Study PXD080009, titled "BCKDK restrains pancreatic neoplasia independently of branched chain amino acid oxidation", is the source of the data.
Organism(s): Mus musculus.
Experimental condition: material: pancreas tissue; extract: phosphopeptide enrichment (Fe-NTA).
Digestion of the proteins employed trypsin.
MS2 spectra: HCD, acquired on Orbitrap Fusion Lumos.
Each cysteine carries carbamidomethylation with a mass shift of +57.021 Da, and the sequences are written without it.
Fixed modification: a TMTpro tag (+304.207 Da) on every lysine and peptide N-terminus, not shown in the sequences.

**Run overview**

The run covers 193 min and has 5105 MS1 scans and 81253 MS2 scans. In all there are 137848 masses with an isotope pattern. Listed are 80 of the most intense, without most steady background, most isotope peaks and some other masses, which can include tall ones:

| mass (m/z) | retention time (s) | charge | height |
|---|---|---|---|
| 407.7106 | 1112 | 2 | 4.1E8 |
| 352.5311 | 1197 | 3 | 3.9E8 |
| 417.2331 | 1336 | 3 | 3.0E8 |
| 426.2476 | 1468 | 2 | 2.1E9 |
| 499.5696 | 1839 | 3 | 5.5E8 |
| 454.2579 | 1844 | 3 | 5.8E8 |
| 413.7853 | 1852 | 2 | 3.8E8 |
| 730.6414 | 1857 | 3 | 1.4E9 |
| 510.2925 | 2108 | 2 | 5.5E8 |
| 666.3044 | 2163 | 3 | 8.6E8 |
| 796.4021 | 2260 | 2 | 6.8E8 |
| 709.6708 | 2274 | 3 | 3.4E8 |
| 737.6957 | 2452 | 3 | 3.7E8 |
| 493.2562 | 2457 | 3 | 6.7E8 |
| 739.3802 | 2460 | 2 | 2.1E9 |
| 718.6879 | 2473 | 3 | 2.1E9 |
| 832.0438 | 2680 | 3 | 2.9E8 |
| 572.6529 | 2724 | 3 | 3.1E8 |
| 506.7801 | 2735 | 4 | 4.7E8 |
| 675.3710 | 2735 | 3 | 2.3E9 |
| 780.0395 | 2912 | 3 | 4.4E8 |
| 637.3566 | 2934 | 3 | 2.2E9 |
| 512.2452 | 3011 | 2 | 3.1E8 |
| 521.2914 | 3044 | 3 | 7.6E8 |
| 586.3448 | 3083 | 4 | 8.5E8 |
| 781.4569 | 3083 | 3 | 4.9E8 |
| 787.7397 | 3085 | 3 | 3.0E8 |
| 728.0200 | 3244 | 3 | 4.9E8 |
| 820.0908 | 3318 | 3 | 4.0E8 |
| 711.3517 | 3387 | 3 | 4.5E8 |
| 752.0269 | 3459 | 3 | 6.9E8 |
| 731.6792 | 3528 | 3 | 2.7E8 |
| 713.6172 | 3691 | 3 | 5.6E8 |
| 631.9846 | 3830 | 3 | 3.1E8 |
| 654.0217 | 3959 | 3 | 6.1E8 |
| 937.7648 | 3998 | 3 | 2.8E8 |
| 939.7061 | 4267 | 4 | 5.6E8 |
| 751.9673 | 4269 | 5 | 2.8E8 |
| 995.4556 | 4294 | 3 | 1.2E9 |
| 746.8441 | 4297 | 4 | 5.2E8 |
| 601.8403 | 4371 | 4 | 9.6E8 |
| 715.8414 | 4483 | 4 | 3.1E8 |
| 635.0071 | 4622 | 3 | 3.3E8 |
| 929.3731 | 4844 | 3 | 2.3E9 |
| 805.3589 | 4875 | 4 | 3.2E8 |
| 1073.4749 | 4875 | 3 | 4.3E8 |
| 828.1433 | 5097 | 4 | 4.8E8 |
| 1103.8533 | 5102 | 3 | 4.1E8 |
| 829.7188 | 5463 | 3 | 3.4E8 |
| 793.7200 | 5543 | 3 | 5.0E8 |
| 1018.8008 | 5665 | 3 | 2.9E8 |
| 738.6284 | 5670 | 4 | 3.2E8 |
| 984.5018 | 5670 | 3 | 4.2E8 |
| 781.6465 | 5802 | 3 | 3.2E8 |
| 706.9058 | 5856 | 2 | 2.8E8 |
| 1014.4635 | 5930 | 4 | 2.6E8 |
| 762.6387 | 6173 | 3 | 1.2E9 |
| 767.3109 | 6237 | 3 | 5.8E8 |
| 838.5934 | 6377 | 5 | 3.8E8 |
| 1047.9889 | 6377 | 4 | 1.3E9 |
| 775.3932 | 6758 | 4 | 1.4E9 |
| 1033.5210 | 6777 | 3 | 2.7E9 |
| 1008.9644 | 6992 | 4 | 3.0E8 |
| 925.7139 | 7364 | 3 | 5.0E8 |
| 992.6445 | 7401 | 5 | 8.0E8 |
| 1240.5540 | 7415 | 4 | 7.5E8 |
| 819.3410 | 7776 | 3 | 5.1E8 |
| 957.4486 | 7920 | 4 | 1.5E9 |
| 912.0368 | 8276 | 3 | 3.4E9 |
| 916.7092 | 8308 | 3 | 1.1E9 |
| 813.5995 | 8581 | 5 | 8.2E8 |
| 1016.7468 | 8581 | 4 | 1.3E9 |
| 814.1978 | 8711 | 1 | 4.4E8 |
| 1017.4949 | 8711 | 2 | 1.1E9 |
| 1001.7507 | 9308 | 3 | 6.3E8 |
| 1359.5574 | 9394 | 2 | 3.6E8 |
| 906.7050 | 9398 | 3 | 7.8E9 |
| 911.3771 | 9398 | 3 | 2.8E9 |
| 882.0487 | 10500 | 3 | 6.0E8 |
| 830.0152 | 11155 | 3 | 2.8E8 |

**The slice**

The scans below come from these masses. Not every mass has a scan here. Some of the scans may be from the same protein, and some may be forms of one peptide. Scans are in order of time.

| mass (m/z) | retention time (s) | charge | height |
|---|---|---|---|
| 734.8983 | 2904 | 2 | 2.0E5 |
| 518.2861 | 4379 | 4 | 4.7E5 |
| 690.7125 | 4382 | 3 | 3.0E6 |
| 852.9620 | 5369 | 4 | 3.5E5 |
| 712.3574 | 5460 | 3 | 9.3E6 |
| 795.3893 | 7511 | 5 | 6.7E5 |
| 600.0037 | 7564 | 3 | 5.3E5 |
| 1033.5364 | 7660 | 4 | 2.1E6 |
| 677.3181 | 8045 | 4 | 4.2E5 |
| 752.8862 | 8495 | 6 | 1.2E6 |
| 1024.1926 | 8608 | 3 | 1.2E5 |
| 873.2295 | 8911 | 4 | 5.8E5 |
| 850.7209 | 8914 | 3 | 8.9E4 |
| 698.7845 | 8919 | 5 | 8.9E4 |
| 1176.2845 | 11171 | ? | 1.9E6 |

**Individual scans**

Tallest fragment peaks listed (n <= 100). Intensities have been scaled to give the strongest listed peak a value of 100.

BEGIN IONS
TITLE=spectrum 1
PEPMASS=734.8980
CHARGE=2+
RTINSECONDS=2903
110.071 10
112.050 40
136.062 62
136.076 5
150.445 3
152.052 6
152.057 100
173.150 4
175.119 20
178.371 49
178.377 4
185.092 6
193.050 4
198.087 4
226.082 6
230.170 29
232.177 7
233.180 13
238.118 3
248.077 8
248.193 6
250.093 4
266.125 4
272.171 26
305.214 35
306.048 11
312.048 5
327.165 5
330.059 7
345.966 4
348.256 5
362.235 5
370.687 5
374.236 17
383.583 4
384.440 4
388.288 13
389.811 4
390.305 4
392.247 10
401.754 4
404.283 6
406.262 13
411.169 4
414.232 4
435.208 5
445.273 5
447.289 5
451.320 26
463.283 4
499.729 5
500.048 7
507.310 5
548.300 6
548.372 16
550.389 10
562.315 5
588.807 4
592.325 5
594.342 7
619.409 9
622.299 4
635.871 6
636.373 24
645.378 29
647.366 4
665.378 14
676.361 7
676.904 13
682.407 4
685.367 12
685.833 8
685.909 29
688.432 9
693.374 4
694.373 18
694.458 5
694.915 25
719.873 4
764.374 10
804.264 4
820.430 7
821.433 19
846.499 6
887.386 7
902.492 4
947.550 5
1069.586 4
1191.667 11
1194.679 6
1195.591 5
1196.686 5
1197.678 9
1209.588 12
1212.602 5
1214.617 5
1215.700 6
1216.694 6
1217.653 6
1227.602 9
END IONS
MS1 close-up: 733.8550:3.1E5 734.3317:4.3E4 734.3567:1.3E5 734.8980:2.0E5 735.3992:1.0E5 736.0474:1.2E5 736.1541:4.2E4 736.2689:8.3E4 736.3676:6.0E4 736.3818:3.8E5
Peaks accounted for: tag ion = 305.214 | parent-H3PO4++ = 685.909 | y1 = 451.320 | b6-H3PO4 = 821.433 | b4 = 665.378 | b1 = 406.262 | y2 = 550.389 | y3-H3PO4 = 619.409 | b3 = 594.342 | b2 = 507.310 | b4-H2O = 647.366
Suggested sequence: TTSASS[Phospho]VK
Estimated confidence: moderate, 80%
Competing matches: TTSAS[Phospho]SVK, very low, 10%
Too few site-determining ions to place the modification firmly.
From: Microtubule-associated protein 4 (Map4, P27546)

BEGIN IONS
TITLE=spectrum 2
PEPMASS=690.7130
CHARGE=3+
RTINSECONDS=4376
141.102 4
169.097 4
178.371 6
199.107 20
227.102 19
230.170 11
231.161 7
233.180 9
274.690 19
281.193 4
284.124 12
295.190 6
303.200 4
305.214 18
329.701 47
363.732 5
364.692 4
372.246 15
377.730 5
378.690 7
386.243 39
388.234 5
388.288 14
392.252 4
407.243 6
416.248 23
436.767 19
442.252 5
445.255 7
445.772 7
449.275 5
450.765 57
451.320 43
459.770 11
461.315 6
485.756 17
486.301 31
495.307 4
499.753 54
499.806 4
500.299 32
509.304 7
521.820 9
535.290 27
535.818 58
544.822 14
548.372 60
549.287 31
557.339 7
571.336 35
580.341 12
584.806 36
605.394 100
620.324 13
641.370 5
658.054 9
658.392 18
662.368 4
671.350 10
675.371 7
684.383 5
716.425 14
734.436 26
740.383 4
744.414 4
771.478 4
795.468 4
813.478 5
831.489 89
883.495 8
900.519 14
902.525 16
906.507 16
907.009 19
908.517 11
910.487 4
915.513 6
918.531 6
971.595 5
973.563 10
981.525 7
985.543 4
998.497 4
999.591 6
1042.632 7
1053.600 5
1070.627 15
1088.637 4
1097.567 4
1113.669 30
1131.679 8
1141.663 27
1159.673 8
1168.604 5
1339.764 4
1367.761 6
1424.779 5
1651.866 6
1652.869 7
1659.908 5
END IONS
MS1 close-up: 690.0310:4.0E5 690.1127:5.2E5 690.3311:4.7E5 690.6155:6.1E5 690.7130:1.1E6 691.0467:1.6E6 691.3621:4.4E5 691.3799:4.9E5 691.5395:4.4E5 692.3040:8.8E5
Peaks accounted for: y3 = 605.394 | y5 = 831.489 | y2 = 548.372 | b7-H3PO4++ = 535.818 | b5-H3PO4++ = 450.765 | b5++ = 499.753 | b3-H3PO4++ = 329.701 | y1 = 451.320 | b4-H3PO4++ = 386.243 | b7++ = 584.806 | b8-H3PO4++ = 571.336 | b6-H3PO4++ = 500.299 | b6++ = 549.287 | b8-H3PO4 = 1141.663 | y4 = 734.436 | y5++ = 416.248 | internal PE-CO = 199.107 | y2++ = 274.690 | internal PE = 227.102 | b3-H3PO4 = 658.392 | tag ion = 305.214 | y6 = 902.525 | b7-H3PO4 = 1070.627 | b5-H3PO4 = 900.519 | y4-H2O = 716.425 | b8++ = 620.324 | internal PEG = 284.124 | y7 = 973.563 | parent-H3PO4+++ = 658.054 | b1++ = 231.161 | b3++ = 378.690 | b1 = 461.315 | b6-H3PO4 = 999.591 | b2++ = 295.190 | b10-H3PO4 = 1367.761 | y5-H2O++ = 407.243 | b7 = 1168.604 | b10-H3PO4++ = 684.383 | y5-H2O = 813.478 | b11-H3PO4 = 1424.779 | internal AP = 169.097 | y3++ = 303.200 | b4-H3PO4 = 771.478 | internal AP-CO = 141.102 | b6 = 1097.567 | b5 = 998.497
Suggested sequence: RQS[Phospho]LEVAAPEGPK
Estimated confidence: very high, 99%
Competing matches: nothing close
From: Epithelial-stromal interaction protein 1 (Epsti1, Q8VDI1)

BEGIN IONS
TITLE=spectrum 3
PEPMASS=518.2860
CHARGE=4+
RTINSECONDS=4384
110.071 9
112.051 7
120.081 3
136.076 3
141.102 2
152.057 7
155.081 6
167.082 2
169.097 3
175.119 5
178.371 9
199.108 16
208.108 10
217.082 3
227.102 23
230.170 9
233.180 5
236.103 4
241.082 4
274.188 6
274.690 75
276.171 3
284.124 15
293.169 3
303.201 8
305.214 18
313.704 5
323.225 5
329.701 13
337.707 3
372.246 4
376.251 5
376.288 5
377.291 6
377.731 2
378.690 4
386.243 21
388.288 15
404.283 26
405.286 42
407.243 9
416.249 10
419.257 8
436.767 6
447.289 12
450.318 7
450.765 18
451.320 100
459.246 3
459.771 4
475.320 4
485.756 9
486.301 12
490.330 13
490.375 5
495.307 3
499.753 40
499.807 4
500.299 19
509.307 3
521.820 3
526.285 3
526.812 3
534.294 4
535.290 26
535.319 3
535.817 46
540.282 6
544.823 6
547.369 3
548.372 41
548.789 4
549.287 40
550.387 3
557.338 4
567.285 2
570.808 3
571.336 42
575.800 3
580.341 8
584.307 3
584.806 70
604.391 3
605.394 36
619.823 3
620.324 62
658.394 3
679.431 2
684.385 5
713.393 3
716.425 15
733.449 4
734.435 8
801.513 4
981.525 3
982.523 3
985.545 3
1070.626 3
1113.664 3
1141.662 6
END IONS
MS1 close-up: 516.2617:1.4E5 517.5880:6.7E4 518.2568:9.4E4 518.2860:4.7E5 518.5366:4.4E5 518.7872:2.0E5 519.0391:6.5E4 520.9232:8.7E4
The same neutral mass as scan 2, in a different charge state and at about the same time. The peaks in common include that scan's b8++, y1, y2, y2++, y3, y3++, y4 and y5++.
Peaks accounted for: y1 = 451.320 | y2++ = 274.690 | b7++ = 584.806 | b8++ = 620.324 | b7-H3PO4++ = 535.817 | b8-H3PO4++ = 571.336 | y2 = 548.372 | b5++ = 499.753 | b6++ = 549.287 | y3 = 605.394 | internal PE = 227.102 | b4-H3PO4++ = 386.243 | b6-H3PO4++ = 500.299 | b5-H3PO4++ = 450.765 | tag ion = 305.214 | internal PE-CO = 199.108 | y4-H2O = 716.425 | internal PEG = 284.124 | b3-H3PO4++ = 329.701 | y5++ = 416.249 | y5-H2O++ = 407.243 | y3++ = 303.201 | y4 = 734.435 | internal GP = 155.081 | b6-H2O++ = 540.282 | b8-H3PO4 = 1141.662 | b10-H3PO4++ = 684.385 | b3++ = 378.690 | b3-H3PO4 = 658.394 | b7-H2O++ = 575.800 | internal AP = 169.097 | b7-H3PO4 = 1070.626 | internal AP-CO = 141.102
Suggested sequence: RQS[Phospho]LEVAAPEGPK
Estimated confidence: very high, 99%
Competing matches: nothing close
From: Epithelial-stromal interaction protein 1 (Epsti1, Q8VDI1)

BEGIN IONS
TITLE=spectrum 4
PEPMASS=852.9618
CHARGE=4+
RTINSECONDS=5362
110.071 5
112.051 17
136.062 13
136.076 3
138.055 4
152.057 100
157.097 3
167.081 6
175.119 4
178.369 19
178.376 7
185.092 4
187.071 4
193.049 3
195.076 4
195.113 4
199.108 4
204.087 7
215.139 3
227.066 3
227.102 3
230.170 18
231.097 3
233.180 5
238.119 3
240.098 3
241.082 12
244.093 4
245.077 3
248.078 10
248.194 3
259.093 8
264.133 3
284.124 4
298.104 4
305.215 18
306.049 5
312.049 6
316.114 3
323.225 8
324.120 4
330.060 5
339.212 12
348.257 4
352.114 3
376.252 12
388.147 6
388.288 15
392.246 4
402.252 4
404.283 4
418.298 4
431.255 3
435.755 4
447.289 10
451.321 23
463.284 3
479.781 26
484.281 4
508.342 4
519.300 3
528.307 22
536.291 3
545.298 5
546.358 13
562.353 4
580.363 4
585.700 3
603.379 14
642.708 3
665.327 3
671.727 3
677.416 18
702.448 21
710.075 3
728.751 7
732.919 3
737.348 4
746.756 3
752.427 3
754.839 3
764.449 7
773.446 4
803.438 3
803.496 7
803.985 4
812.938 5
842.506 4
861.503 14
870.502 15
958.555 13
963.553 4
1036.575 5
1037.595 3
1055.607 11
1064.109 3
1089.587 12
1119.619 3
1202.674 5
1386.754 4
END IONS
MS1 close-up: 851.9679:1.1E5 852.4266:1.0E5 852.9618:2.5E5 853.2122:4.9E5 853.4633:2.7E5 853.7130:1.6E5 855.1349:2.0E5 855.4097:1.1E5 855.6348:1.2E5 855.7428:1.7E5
Peaks accounted for: y6++ = 479.781 | y1 = 451.321 | y7++ = 528.307 | b5 = 702.448 | tag ion = 305.215 | y3 = 677.416 | internal PPNKE = 870.502 | b4 = 603.379 | y5 = 861.503 | b3 = 546.358 | y6 = 958.555 | b9 = 1089.587 | y3++ = 339.212 | b1 = 376.252 | y7 = 1055.607 | b2 = 447.289 | b6 = 803.496 | y4 = 764.449 | internal TGND = 388.147 | b10 = 1202.674 | internal PNKE = 773.446 | b12-H3PO4 = 1386.754 | b7-H2O = 842.506 | y2 = 580.363 | a1 = 348.257 | y2-H2O = 562.353 | y7-H2O++ = 519.300 | y7-H2O = 1037.595 | b16-H3PO4++ = 1064.109 | y5++ = 431.255
Suggested sequence: AAVGVTGNDITT[Phospho]PPNKEPPPSPEK
Estimated confidence: high, 85%
Competing matches: AAVGVTGNDIT[Phospho]TPPNKEPPPSPEK, very low, 15%
Too few site-determining ions to place the modification firmly.
From: Microtubule-associated protein 4 (Map4, P27546)

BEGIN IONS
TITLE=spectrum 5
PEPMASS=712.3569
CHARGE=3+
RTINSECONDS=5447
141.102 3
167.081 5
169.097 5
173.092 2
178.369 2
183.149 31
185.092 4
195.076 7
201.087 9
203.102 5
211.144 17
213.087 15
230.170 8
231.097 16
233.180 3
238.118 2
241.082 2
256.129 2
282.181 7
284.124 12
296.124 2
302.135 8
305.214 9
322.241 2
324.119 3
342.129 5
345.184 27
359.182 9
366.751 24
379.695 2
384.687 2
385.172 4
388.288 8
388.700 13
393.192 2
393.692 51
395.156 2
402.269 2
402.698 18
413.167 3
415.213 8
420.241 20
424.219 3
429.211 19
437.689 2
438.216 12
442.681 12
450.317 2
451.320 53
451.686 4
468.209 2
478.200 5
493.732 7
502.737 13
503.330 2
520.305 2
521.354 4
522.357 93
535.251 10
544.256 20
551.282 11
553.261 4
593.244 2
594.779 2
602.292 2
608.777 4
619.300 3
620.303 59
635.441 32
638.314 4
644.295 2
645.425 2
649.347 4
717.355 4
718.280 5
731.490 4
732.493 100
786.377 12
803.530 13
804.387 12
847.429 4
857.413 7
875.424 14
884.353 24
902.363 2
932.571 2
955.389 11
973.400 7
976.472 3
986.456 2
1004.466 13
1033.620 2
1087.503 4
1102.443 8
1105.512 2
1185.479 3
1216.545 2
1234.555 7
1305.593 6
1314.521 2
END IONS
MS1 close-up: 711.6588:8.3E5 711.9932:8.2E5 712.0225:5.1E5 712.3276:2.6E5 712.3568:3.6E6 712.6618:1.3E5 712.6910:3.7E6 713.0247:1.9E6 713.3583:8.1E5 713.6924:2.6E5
Peaks accounted for: y4 = 732.493 | y2 = 522.357 | b3-H3PO4 = 620.303 | y1 = 451.320 | y3 = 635.441 | internal PL-CO = 183.149 | y4++ = 366.751 | b5-H2O = 884.353 | b1 = 420.241 | internal PL = 211.144 | internal ET = 231.097 | internal ET-H2O = 213.087 | b6-H3PO4 = 875.424 | y5 = 803.530 | b7-H3PO4 = 1004.466 | b5-H3PO4 = 804.387 | internal AET-H2O = 284.124 | b6-H2O = 955.389 | b2 = 551.282 | tag ion = 305.214 | internal AE = 201.087 | b7 = 1102.443 | internal AET = 302.135 | internal APL = 282.181 | b6 = 973.400 | b9-H3PO4 = 1234.555 | b10-H3PO4 = 1305.593 | b3 = 718.280 | internal PS-H2O = 167.081 | internal AP = 169.097 | internal ET-CO = 203.102 | internal PS = 185.092 | b4-H3PO4 = 717.355 | internal PSAE = 385.172 | b8-H2O = 1185.479 | internal AP-CO = 141.102 | b9-H2O = 1314.521 | b5 = 902.363 | b8-H3PO4 = 1105.512 | internal PSA = 256.129 | y6 = 932.571 | y5++ = 402.269 | internal AE-CO = 173.092 | y7 = 1033.620 | internal PSA-H2O = 238.118
Suggested sequence: DMS[Phospho]PSAETEAPLAK
Estimated confidence: very high, 99%
Competing matches: nothing close
From: Microtubule-associated protein 4 (Map4, P27546)

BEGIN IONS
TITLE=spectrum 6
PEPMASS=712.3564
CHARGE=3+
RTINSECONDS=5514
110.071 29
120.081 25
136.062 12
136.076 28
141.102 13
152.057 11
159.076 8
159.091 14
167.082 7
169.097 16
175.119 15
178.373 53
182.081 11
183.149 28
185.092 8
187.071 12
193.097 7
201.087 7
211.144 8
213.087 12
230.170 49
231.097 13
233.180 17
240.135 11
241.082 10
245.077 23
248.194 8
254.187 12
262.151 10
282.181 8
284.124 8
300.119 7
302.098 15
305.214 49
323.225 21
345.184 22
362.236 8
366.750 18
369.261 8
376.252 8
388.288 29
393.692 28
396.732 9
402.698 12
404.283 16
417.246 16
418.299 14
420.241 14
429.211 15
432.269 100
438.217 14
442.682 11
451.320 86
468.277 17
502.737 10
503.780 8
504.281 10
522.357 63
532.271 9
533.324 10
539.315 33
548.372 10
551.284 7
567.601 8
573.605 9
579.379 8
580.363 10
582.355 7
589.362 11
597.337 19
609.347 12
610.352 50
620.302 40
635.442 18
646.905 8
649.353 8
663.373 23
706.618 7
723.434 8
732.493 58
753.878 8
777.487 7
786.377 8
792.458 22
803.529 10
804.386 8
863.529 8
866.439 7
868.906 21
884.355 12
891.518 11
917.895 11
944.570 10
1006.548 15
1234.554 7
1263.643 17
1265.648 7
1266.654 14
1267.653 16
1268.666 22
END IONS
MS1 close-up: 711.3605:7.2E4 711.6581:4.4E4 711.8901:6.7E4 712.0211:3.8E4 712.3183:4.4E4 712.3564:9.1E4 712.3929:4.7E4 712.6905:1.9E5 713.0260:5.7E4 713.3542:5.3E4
The same precursor as scan 5. The peaks in common include scan 5's b1, b2, y1, y2, y3, y4, y4++ and y5.
Peaks accounted for: y1 = 451.320 | y2 = 522.357 | y4 = 732.493 | tag ion = 305.214 | b3-H3PO4 = 620.302 | y4++ = 366.750 | y3 = 635.442 | b1 = 420.241 | b5-H2O = 884.355 | y5 = 803.529 | b5-H3PO4 = 804.386 | b2 = 551.284 | b9-H3PO4 = 1234.554
Suggested sequence: DMS[Phospho]PSAETEAPLAK
Estimated confidence: very high, 99%
Competing matches: nothing close
From: Microtubule-associated protein 4 (Map4, P27546)

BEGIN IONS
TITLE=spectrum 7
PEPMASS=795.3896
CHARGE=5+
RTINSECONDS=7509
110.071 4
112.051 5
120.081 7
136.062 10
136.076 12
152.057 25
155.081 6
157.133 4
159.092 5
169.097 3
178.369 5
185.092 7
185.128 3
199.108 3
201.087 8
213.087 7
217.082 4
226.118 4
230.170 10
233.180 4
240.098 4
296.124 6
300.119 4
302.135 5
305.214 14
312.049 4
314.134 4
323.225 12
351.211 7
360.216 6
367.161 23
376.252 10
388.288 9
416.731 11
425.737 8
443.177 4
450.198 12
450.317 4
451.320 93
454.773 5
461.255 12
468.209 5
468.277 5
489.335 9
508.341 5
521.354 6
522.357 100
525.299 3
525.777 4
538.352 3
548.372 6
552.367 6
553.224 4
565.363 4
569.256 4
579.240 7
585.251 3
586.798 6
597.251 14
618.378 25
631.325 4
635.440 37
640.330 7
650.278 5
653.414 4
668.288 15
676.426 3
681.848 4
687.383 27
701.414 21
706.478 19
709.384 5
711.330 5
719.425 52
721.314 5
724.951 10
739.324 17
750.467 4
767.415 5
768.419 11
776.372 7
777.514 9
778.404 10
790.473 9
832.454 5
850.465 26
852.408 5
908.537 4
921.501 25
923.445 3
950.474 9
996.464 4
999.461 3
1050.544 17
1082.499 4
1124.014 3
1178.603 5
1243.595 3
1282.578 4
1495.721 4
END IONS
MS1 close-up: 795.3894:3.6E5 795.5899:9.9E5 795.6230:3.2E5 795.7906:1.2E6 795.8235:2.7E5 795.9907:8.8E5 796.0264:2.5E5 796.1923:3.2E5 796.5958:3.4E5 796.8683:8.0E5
Peaks accounted for: y2 = 522.357 | y1 = 451.320 | b4 = 719.425 | y3 = 635.440 | y11++ = 687.383 | b5 = 850.465 | b6 = 921.501 | b3 = 618.378 | internal PGPD = 367.161 | b4-H2O = 701.414 | y4 = 706.478 | b7 = 1050.544 | internal PGPDTE = 597.251 | tag ion = 305.214 | b1 = 376.252 | y5 = 777.514 | b2 = 489.335 | b15-H3PO4++ = 950.474 | internal AE = 201.087 | internal PS = 185.092 | internal PD = 213.087 | internal PG = 155.081 | internal PDT-H2O = 296.124 | internal PGPDT = 468.209 | internal TEA = 302.135 | b5-H2O = 832.454 | b8 = 1178.603 | internal PDTE = 443.177 | internal PDT = 314.134 | internal AL-CO = 157.133 | b17-H2O++ = 1082.499 | immonium H = 110.071 | b11 = 1495.721 | internal TD = 217.082 | b15++ = 999.461 | internal PDTEAA = 585.251 | internal TP = 199.108 | internal AL = 185.128
Suggested sequence: ALETMAEQTTDVVHS[Phospho]PSTDTTPGPDTEAALAK
Estimated confidence: moderate, 80%
Competing matches: ALETMAEQTT[Phospho]DVVHSPSTDTTPGPDTEAALAK, very low, 5%
Too few site-determining ions to place the modification firmly.
From: Microtubule-associated protein 4 (Map4, P27546)

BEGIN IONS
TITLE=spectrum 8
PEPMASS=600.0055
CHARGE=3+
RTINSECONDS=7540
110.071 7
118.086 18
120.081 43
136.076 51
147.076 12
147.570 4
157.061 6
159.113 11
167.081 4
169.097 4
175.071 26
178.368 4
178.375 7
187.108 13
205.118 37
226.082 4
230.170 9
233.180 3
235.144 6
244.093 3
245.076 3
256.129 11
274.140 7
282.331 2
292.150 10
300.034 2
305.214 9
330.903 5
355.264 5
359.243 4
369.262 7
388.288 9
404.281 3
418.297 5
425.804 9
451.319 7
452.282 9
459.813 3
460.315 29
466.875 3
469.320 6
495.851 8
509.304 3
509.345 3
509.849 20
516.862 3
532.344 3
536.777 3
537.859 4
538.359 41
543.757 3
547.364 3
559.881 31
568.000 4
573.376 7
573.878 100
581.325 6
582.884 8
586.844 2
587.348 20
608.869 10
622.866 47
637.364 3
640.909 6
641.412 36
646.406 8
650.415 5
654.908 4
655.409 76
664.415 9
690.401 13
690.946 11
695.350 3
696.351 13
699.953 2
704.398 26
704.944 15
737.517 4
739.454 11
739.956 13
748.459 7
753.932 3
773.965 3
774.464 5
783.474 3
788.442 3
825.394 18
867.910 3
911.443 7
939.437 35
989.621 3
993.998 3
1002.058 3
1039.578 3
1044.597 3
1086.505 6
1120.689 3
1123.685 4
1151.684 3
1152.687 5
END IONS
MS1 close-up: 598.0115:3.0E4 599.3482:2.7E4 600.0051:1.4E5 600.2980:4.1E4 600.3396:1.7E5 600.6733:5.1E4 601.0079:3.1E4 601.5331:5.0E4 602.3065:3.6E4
Peaks accounted for: b6-H3PO4++ = 573.878 | b7-H3PO4++ = 655.409 | immonium Y = 136.076 | b6++ = 622.866 | b5-H3PO4++ = 538.359 | y2 = 205.118 | b3-H3PO4++ = 460.315 | internal SS = 175.071 | b7++ = 704.398 | b4-H3PO4++ = 509.849 | b5++ = 587.348 | y1 = 118.086 | b8-H3PO4++ = 704.944 | y2-H2O = 187.108 | internal SS-CO = 147.076 | y3 = 292.150 | tag ion = 305.214 | b2++ = 425.804 | b9-H3PO4++ = 748.459 | y3-H2O = 274.140 | b1++ = 369.262 | internal SS-H2O = 157.061 | b1 = 737.517 | b9-H2O++ = 788.442 | b8++ = 753.932 | b3++ = 509.304
Suggested sequence: KLS[Phospho]VGAYVSSV
Estimated confidence: very high, 99%
Competing matches: nothing close
From: SEC23-interacting protein (Sec23ip, Q6NZC7)

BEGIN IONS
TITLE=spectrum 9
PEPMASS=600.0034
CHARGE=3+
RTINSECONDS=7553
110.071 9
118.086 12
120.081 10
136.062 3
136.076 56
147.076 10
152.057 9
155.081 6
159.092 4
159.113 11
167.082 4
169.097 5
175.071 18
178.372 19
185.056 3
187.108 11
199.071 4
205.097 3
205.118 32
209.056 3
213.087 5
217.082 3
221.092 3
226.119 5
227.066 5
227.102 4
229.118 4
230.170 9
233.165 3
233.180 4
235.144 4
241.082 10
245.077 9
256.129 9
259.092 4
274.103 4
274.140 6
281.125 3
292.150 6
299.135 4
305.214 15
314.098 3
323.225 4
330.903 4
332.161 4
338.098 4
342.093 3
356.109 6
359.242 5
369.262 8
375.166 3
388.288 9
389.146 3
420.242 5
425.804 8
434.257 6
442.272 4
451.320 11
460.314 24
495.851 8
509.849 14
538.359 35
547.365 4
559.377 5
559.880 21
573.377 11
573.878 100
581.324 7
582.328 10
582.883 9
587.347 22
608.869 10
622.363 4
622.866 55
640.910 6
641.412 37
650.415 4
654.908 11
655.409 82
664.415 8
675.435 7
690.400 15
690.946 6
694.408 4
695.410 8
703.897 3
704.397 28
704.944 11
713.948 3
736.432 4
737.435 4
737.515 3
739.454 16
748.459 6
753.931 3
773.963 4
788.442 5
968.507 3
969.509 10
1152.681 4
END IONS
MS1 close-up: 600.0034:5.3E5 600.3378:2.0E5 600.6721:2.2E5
Same precursor as scan 8 and at about the same time. Shared peaks include scan 8's b2++, b5++, b6++, b7++, b8++, y1, y2 and y3.
Peaks accounted for: b6-H3PO4++ = 573.878 | b7-H3PO4++ = 655.409 | immonium Y = 136.076 | b6++ = 622.866 | b5-H3PO4++ = 538.359 | y2 = 205.118 | b7++ = 704.397 | b3-H3PO4++ = 460.314 | b5++ = 587.347 | internal SS = 175.071 | tag ion = 305.214 | b4-H3PO4++ = 509.849 | y1 = 118.086 | b8-H3PO4++ = 704.944 | y2-H2O = 187.108 | internal SS-CO = 147.076 | b2++ = 425.804 | b1++ = 369.262 | y3-H2O = 274.140 | y3 = 292.150 | b9-H3PO4++ = 748.459 | b9-H2O++ = 788.442 | b8++ = 753.931 | b1 = 737.515
Suggested sequence: KLS[Phospho]VGAYVSSV
Estimated confidence: very high, 99%
Competing matches: nothing close
From: SEC23-interacting protein (Sec23ip, Q6NZC7)

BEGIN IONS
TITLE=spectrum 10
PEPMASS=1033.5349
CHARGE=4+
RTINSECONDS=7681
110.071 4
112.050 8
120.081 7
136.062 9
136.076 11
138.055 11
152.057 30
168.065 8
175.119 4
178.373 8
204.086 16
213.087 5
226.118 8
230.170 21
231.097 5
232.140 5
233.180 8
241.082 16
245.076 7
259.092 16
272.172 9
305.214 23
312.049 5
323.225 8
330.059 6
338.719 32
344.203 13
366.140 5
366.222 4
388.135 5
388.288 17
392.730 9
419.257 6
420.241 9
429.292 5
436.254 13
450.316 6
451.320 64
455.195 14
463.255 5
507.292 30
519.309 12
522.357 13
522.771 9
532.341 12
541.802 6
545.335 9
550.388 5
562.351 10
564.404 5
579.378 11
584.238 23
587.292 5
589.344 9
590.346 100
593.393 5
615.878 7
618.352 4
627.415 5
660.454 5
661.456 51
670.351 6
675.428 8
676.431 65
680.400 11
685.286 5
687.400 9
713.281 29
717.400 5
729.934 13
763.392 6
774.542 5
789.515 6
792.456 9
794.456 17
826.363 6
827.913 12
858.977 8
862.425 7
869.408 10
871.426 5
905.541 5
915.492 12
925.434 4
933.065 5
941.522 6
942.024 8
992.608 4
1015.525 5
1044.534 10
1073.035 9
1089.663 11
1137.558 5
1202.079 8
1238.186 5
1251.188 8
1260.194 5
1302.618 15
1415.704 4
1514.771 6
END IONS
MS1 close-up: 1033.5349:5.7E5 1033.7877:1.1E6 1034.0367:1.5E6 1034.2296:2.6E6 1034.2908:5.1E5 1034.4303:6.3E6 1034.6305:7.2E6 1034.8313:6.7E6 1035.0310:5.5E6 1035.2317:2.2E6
Peaks accounted for: b3 = 590.346 | y1 = 451.320 | y3 = 661.456 | internal PPMEEE = 713.281 | tag ion = 305.214 | internal PPMEE = 584.238 | b9 = 1302.618 | internal PPME = 455.195 | b2 = 519.309 | b6 = 915.492 | a3 = 562.351 | b7 = 1044.534 | b4 = 687.400 | b1 = 420.241 | b11 = 1514.771 | y5-H2O++ = 429.292 | y18-H3PO4++ = 1260.194 | y11++ = 933.065 | internal EEE = 388.135 | y4 = 774.542 | y2 = 564.404 | b10 = 1415.704
Suggested sequence: DVAPPMEEEIVPGNDTTS[Phospho]PKETETTLPIK
Estimated confidence: moderate, 75%
Competing matches: DVAPPMEEEIVPGNDT[Phospho]TSPKETETTLPIK, very low, 10%; DVAPPMEEEIVPGNDTT[Phospho]SPKETETTLPIK, very low, 10%
Too few site-determining ions to place the modification firmly.
From: Microtubule-associated protein 4 (Map4, P27546)

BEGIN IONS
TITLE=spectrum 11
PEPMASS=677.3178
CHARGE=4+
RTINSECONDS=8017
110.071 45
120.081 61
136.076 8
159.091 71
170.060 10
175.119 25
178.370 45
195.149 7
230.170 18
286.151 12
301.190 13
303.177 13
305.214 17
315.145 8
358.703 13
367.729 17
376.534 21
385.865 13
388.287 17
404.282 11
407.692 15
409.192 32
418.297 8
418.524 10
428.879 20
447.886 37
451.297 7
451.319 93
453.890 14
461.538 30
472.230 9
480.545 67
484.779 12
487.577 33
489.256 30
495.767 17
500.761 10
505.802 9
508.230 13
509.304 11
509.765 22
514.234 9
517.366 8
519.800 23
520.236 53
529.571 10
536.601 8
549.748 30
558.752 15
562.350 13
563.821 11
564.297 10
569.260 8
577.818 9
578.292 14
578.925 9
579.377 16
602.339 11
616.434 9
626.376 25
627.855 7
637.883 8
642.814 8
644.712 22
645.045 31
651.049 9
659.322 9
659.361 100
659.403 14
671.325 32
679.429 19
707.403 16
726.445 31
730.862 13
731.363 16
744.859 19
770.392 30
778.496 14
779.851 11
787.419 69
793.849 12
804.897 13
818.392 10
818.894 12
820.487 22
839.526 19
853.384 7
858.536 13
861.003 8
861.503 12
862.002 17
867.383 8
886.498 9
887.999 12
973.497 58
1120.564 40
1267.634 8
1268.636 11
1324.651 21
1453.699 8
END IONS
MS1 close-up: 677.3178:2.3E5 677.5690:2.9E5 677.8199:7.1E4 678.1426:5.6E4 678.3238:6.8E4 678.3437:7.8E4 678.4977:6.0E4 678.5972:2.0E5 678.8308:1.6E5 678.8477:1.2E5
Peaks accounted for: y5 = 659.361 | immonium W = 159.091 | y6 = 787.419 | b10+++ = 480.545 | immonium F = 120.081 | y7 = 973.497 | immonium H = 110.071 | y8 = 1120.564 | b10-H3PO4++ = 671.325 | b7-H2O++ = 549.748 | y6-NH3 = 770.392 | y3 = 489.256 | b9+++ = 461.538 | y1 = 175.119 | b7-H3PO4++ = 509.765 | y10 = 1324.651 | b11-H3PO4++ = 744.859 | tag ion = 305.214 | b7++ = 558.752 | b4++ = 407.692 | b8-H3PO4++ = 578.292 | y2 = 303.177 | b3-H3PO4++ = 301.190 | b4-H3PO4++ = 358.703 | b6++ = 508.230 | b12-H3PO4++ isotope = 818.894 | b11++ = 793.849 | y2-NH3 = 286.151 | y9 isotope = 1268.636 | y4 = 602.339 | b11+++ = 529.571 | b8+++ = 418.524 | b12-H3PO4++ = 818.392 | y3-NH3 = 472.230 | y11 = 1453.699 | b9-H3PO4++ = 642.814 | b12++ = 867.383 | internal WQ = 315.145 | y9 = 1267.634
Suggested sequence: RAS[Phospho]DSNTHEGFFWQGLWQR
Estimated confidence: very high, 99%
Competing matches: nothing close
From: F-box only protein 6 (Fbxo6, Q9QZN4)

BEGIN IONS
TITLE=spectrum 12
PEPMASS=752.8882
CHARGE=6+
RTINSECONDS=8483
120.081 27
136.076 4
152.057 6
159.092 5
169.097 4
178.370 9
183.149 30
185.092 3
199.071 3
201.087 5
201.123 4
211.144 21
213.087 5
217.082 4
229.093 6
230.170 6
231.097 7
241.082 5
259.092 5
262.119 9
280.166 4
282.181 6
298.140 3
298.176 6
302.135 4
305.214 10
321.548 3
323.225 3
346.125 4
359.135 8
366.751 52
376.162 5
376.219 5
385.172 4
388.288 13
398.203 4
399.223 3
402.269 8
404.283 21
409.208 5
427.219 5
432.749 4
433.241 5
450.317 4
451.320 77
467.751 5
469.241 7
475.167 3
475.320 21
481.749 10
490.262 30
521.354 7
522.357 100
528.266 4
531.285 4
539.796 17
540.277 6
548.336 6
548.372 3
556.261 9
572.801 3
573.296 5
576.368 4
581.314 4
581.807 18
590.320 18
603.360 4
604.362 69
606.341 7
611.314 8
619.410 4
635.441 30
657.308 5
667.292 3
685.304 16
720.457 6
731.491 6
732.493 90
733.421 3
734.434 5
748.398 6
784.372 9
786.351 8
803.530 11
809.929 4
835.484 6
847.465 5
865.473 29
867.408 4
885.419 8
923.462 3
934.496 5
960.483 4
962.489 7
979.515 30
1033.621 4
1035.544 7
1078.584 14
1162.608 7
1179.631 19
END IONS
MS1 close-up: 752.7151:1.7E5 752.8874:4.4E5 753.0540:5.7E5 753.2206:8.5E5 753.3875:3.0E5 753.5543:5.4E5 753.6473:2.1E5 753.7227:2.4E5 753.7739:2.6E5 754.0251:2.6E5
Peaks accounted for: y2 = 522.357 | y4 = 732.493 | y1 = 451.320 | b3 = 604.362 | y4++ = 366.751 | internal PL-CO = 183.149 | y3 = 635.441 | b6 = 979.515 | b5 = 865.473 | immonium F = 120.081 | b1 = 404.283 | b2 = 475.320 | internal PL = 211.144 | b8 = 1179.631 | internal PLSEEE = 685.304 | b7 = 1078.584 | y5 = 803.530 | tag ion = 305.214 | internal FN = 262.119 | internal PLSEE = 556.261 | y5++ = 402.269 | internal ET = 231.097 | b8-NH3 = 1162.608 | b6-NH3 = 962.489 | internal NN = 229.093 | internal APL = 282.181 | internal VTP = 298.176 | internal TSVK = 720.457 | internal KD = 548.336 | internal EE = 259.092 | internal ET-H2O = 213.087 | internal PLSE = 427.219 | b5-H2O = 847.465 | internal EE-H2O = 241.082 | internal SVKD = 734.434 | internal FNN = 376.162 | internal AE = 201.087 | internal VT = 201.123 | internal PSAE = 385.172 | internal AET = 302.135 | internal SEE = 346.125 | internal AP = 169.097 | y7 = 1033.621 | internal SVK = 619.410 | a3 = 576.368 | internal SE = 217.082 | internal VTP-H2O = 280.166 | b4-H2O = 733.421 | internal SEEE = 475.167 | internal TPLS = 399.223 | internal EAP = 298.140 | internal PS = 185.092 | internal SE-H2O = 199.071
Suggested sequence: VAEFNNVTPLSEEEVTSVKDMS[Phospho]PSAETEAPLAK
Estimated confidence: low, 40%
Competing matches: VAEFNNVTPLS[Phospho]EEEVTSVKDMSPSAETEAPLAK, very low, 25%; VAEFNNVTPLSEEEVTSVKDMSPS[Phospho]AETEAPLAK, very low, 10%; VAEFNNVTPLSEEEVTS[Phospho]VKDMSPSAETEAPLAK, very low, 10%
Too few site-determining ions to place the modification firmly.
From: Microtubule-associated protein 4 (Map4, P27546)

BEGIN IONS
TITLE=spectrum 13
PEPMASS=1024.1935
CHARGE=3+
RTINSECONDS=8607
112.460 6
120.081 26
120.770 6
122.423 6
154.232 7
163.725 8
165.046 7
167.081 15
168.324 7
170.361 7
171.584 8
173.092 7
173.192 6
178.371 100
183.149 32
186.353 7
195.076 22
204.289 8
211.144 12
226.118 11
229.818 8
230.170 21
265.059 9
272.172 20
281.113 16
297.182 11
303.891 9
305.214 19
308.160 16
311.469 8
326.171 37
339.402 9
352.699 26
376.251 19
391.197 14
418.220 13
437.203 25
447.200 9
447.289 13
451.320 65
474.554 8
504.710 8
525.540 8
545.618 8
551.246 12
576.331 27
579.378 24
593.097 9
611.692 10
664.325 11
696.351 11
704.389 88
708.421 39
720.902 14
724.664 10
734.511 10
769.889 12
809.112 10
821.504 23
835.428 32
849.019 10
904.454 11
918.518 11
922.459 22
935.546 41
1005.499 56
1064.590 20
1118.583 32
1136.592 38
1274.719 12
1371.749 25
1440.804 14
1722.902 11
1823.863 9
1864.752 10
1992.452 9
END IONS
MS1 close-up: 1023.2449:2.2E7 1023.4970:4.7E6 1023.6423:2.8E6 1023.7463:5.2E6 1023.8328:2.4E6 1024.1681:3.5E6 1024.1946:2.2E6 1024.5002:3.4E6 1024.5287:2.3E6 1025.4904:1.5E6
Peaks accounted for: b4 = 704.389 | y1 = 451.320 | b7-H2O = 1005.499 | y5 = 935.546 | y3 = 708.421 | b8 = 1136.592 | internal PID = 326.171 | internal LP-CO = 183.149 | y17++ = 1118.583 | b5 = 835.428 | b3 = 576.331 | y2 = 579.378 | y4 = 821.504 | b6 = 922.459 | y6 = 1064.590 | b1 = 376.251 | tag ion = 305.214 | y10-H3PO4++ = 720.902 | y10-H3PO4 = 1440.804 | b2 = 447.289 | internal LP = 211.144 | y8 = 1274.719 | y10++ = 769.889 | y5-NH3 = 918.518 | b6-H2O = 904.454 | internal PLENLE = 696.351 | internal PS[Phospho] = 265.059
Suggested sequence: AAEQMSTLPIDAPS[Phospho]PLENLEQK
Estimated confidence: very high, 99%
Competing matches: nothing close
From: Microtubule-associated protein 4 (Map4, P27546)

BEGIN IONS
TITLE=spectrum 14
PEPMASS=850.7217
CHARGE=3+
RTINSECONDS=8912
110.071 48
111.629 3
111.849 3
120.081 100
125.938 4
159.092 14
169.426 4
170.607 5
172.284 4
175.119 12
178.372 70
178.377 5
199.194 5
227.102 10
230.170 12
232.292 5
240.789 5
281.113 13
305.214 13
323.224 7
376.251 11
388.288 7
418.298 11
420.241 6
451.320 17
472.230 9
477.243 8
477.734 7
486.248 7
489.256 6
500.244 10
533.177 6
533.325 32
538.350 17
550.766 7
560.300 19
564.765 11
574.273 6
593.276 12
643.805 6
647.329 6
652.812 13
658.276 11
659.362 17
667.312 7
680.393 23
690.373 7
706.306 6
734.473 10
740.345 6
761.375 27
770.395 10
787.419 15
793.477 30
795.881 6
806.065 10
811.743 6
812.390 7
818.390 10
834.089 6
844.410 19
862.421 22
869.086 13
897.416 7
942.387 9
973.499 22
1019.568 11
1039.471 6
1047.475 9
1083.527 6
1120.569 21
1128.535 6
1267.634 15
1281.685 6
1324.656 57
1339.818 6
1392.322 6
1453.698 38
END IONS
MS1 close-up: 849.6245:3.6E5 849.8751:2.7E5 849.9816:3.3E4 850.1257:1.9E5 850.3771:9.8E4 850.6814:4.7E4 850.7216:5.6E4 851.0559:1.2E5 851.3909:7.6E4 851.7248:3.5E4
Relative to scan 11, this peptide measures about 156.10 Da lighter. The peaks in common include scan 11's y3, y5, y6, y7, y8, y9, y10 and y11.
Peaks accounted for: immonium F = 120.081 | y10 = 1324.656 | immonium H = 110.071 | y11 = 1453.698 | b5-H3PO4 = 761.375 | y7 = 973.499 | b6-H3PO4 = 862.421 | y8 = 1120.569 | b3-H3PO4 = 560.300 | y5 = 659.362 | y9 = 1267.634 | y6 = 787.419 | immonium W = 159.092 | tag ion = 305.214 | y1 = 175.119 | b9-H3PO4++ = 593.276 | b8-H3PO4++ = 564.765 | b3 = 658.276 | b1 = 376.251 | b7-H3PO4++ = 500.244 | y6-NH3 = 770.395 | b6-H2O = 942.387 | y3-NH3 = 472.230 | b13-H3PO4++ = 897.416 | y12++ = 795.881 | b11-H3PO4++ = 740.345 | b4-H3PO4 = 647.329 | y3 = 489.256
Suggested sequence: AS[Phospho]DSNTHEGFFWQGLWQR
Estimated confidence: high, 95%
Competing matches: nothing close
From: F-box only protein 6 (Fbxo6, Q9QZN4)

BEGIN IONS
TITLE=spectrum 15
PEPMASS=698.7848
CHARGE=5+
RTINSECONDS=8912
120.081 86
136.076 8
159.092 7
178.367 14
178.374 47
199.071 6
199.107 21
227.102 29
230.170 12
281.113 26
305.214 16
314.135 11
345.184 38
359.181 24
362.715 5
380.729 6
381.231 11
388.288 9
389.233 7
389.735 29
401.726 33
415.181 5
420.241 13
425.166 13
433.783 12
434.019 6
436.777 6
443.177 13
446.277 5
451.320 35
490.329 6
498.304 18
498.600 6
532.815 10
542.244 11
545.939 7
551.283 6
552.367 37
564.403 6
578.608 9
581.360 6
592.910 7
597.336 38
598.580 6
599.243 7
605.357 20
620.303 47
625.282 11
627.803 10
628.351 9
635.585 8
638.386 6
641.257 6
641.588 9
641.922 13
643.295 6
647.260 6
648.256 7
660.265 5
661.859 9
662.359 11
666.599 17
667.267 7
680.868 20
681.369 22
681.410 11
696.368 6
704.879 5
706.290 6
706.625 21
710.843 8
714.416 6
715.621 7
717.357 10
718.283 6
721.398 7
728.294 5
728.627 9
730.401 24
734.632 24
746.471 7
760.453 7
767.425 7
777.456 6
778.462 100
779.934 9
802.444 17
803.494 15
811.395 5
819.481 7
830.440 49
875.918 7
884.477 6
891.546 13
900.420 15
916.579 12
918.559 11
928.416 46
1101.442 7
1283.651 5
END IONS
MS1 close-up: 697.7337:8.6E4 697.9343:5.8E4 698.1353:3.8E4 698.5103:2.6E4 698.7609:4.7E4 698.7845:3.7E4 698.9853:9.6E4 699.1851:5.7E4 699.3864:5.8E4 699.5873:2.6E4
Peaks accounted for: y4 = 778.462 | b5-H3PO4 = 830.440 | b3-H3PO4 = 620.303 | b5 = 928.416 | y2 = 552.367 | y1 = 451.320 | y4++ = 389.735 | internal GKD = 605.357 | tag ion = 305.214 | a5 = 900.420 | b1 = 420.241 | internal PESE = 443.177 | y5 = 891.546 | internal PES = 314.135 | internal PESEV = 542.244 | y3 = 681.410 | b4-H3PO4 = 717.357 | y4-H2O = 760.453 | internal KDVV = 746.471 | b3 = 718.283 | internal PESEVT = 643.295 | y4-H2O++ = 380.729 | b2 = 551.283 | y5++ = 446.277
Suggested sequence: DMS[Phospho]PLPESEVTLGKDVVILPETK
Estimated confidence: high, 90%
Competing matches: nothing close
From: Microtubule-associated protein 4 (Map4, P27546)

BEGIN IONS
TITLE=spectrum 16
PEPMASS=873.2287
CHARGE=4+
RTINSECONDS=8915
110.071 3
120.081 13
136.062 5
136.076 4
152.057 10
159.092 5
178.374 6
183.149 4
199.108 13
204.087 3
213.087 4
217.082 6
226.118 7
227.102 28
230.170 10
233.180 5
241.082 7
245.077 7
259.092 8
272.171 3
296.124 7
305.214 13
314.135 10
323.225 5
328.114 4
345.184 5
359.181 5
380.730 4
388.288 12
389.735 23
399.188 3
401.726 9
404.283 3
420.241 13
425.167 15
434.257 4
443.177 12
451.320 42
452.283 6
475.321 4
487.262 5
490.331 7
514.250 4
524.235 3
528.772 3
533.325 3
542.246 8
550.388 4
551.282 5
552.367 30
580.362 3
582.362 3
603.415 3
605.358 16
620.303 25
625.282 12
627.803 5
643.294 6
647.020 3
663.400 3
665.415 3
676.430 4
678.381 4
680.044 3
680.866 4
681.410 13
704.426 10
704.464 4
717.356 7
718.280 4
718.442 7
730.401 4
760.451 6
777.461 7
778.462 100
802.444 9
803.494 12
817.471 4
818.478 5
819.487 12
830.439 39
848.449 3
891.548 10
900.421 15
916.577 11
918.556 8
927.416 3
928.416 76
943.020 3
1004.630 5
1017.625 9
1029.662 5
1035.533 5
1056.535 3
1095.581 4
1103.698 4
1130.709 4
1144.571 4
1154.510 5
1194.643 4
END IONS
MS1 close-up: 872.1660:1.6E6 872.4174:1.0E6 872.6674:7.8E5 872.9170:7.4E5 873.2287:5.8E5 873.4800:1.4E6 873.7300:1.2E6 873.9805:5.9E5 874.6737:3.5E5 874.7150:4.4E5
The same neutral mass as scan 15, in a different charge state and at about the same time. Recurring here: that scan's b3, b5, y1, y2, y3, y4, y4++ and y5.
Peaks accounted for: y4 = 778.462 | b5 = 928.416 | y1 = 451.320 | b5-H3PO4 = 830.439 | y2 = 552.367 | internal PE = 227.102 | b3-H3PO4 = 620.303 | y4++ = 389.735 | internal GKD = 605.358 | a5 = 900.421 | tag ion = 305.214 | y3 = 681.410 | internal PE-CO = 199.108 | b1 = 420.241 | internal PESE = 443.177 | y5 = 891.548 | internal PES = 314.135 | internal GKDV = 704.426 | internal PESEV = 542.246 | internal LGKD = 718.442 | b4-H3PO4 = 717.356 | internal GK = 490.331 | internal PES-H2O = 296.124 | internal ES = 217.082 | y4-H2O = 760.451 | internal PESEVT = 643.294 | b2 = 551.282 | y6 = 1004.630 | b7 = 1154.510 | b17-H3PO4++ = 1194.643 | b3 = 718.280 | b15++ = 1144.571 | y4-H2O++ = 380.730 | y7 = 1103.698 | internal TLGK = 704.464 | b15-H3PO4++ = 1095.581 | b7-H3PO4 = 1056.535 | y3-H2O = 663.400 | internal LGK = 603.415
Suggested sequence: DMS[Phospho]PLPESEVTLGKDVVILPETK
Estimated confidence: very high, 99%
Competing matches: nothing close
From: Microtubule-associated protein 4 (Map4, P27546)

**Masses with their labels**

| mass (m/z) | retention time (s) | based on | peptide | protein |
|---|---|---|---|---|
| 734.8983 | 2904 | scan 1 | TTSASS[Phospho]VK (site uncertain) | Map4 |
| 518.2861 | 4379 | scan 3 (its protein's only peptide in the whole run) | RQS[Phospho]LEVAAPEGPK | Epsti1 (rests on one peptide) |
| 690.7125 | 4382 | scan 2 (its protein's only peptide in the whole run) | RQS[Phospho]LEVAAPEGPK | Epsti1 (rests on one peptide) |
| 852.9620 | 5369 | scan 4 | AAVGVTGNDITT[Phospho]PPNKEPPPSPEK (site uncertain) | Map4 |
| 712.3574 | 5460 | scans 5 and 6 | DMS[Phospho]PSAETEAPLAK | Map4 |
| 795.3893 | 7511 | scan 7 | ALETMAEQTTDVVHS[Phospho]PSTDTTPGPDTEAALAK (site uncertain) | Map4 |
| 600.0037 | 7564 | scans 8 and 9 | KLS[Phospho]VGAYVSSV | Sec23ip |
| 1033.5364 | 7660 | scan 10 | DVAPPMEEEIVPGNDTTS[Phospho]PKETETTLPIK (site uncertain) | Map4 |
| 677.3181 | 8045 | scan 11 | RAS[Phospho]DSNTHEGFFWQGLWQR | Fbxo6 |
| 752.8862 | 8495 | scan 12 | VAEFNNVTPLSEEEVTSVKDMS[Phospho]PSAETEAPLAK (site uncertain) | Map4 |
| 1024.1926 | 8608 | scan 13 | AAEQMSTLPIDAPS[Phospho]PLENLEQK | Map4 |
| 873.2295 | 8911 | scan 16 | DMS[Phospho]PLPESEVTLGKDVVILPETK | Map4 |
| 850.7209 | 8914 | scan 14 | AS[Phospho]DSNTHEGFFWQGLWQR | Fbxo6 |
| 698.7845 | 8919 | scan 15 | DMS[Phospho]PLPESEVTLGKDVVILPETK | Map4 |
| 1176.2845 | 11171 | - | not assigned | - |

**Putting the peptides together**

- Scans 1, 4, 5, 6, 7, 10, 12, 13, 15 and 16: 8 peptides of Microtubule-associated protein 4 (Map4, P27546). These scans cover residues 240-271, 328-356, 473-528, 604-625, 647-670 and 836-843 of its 1125 residues.
- Scans 11 and 14: 2 peptides of F-box only protein 6 (Fbxo6, Q9QZN4). These scans cover residues 274-292 of its 295 residues.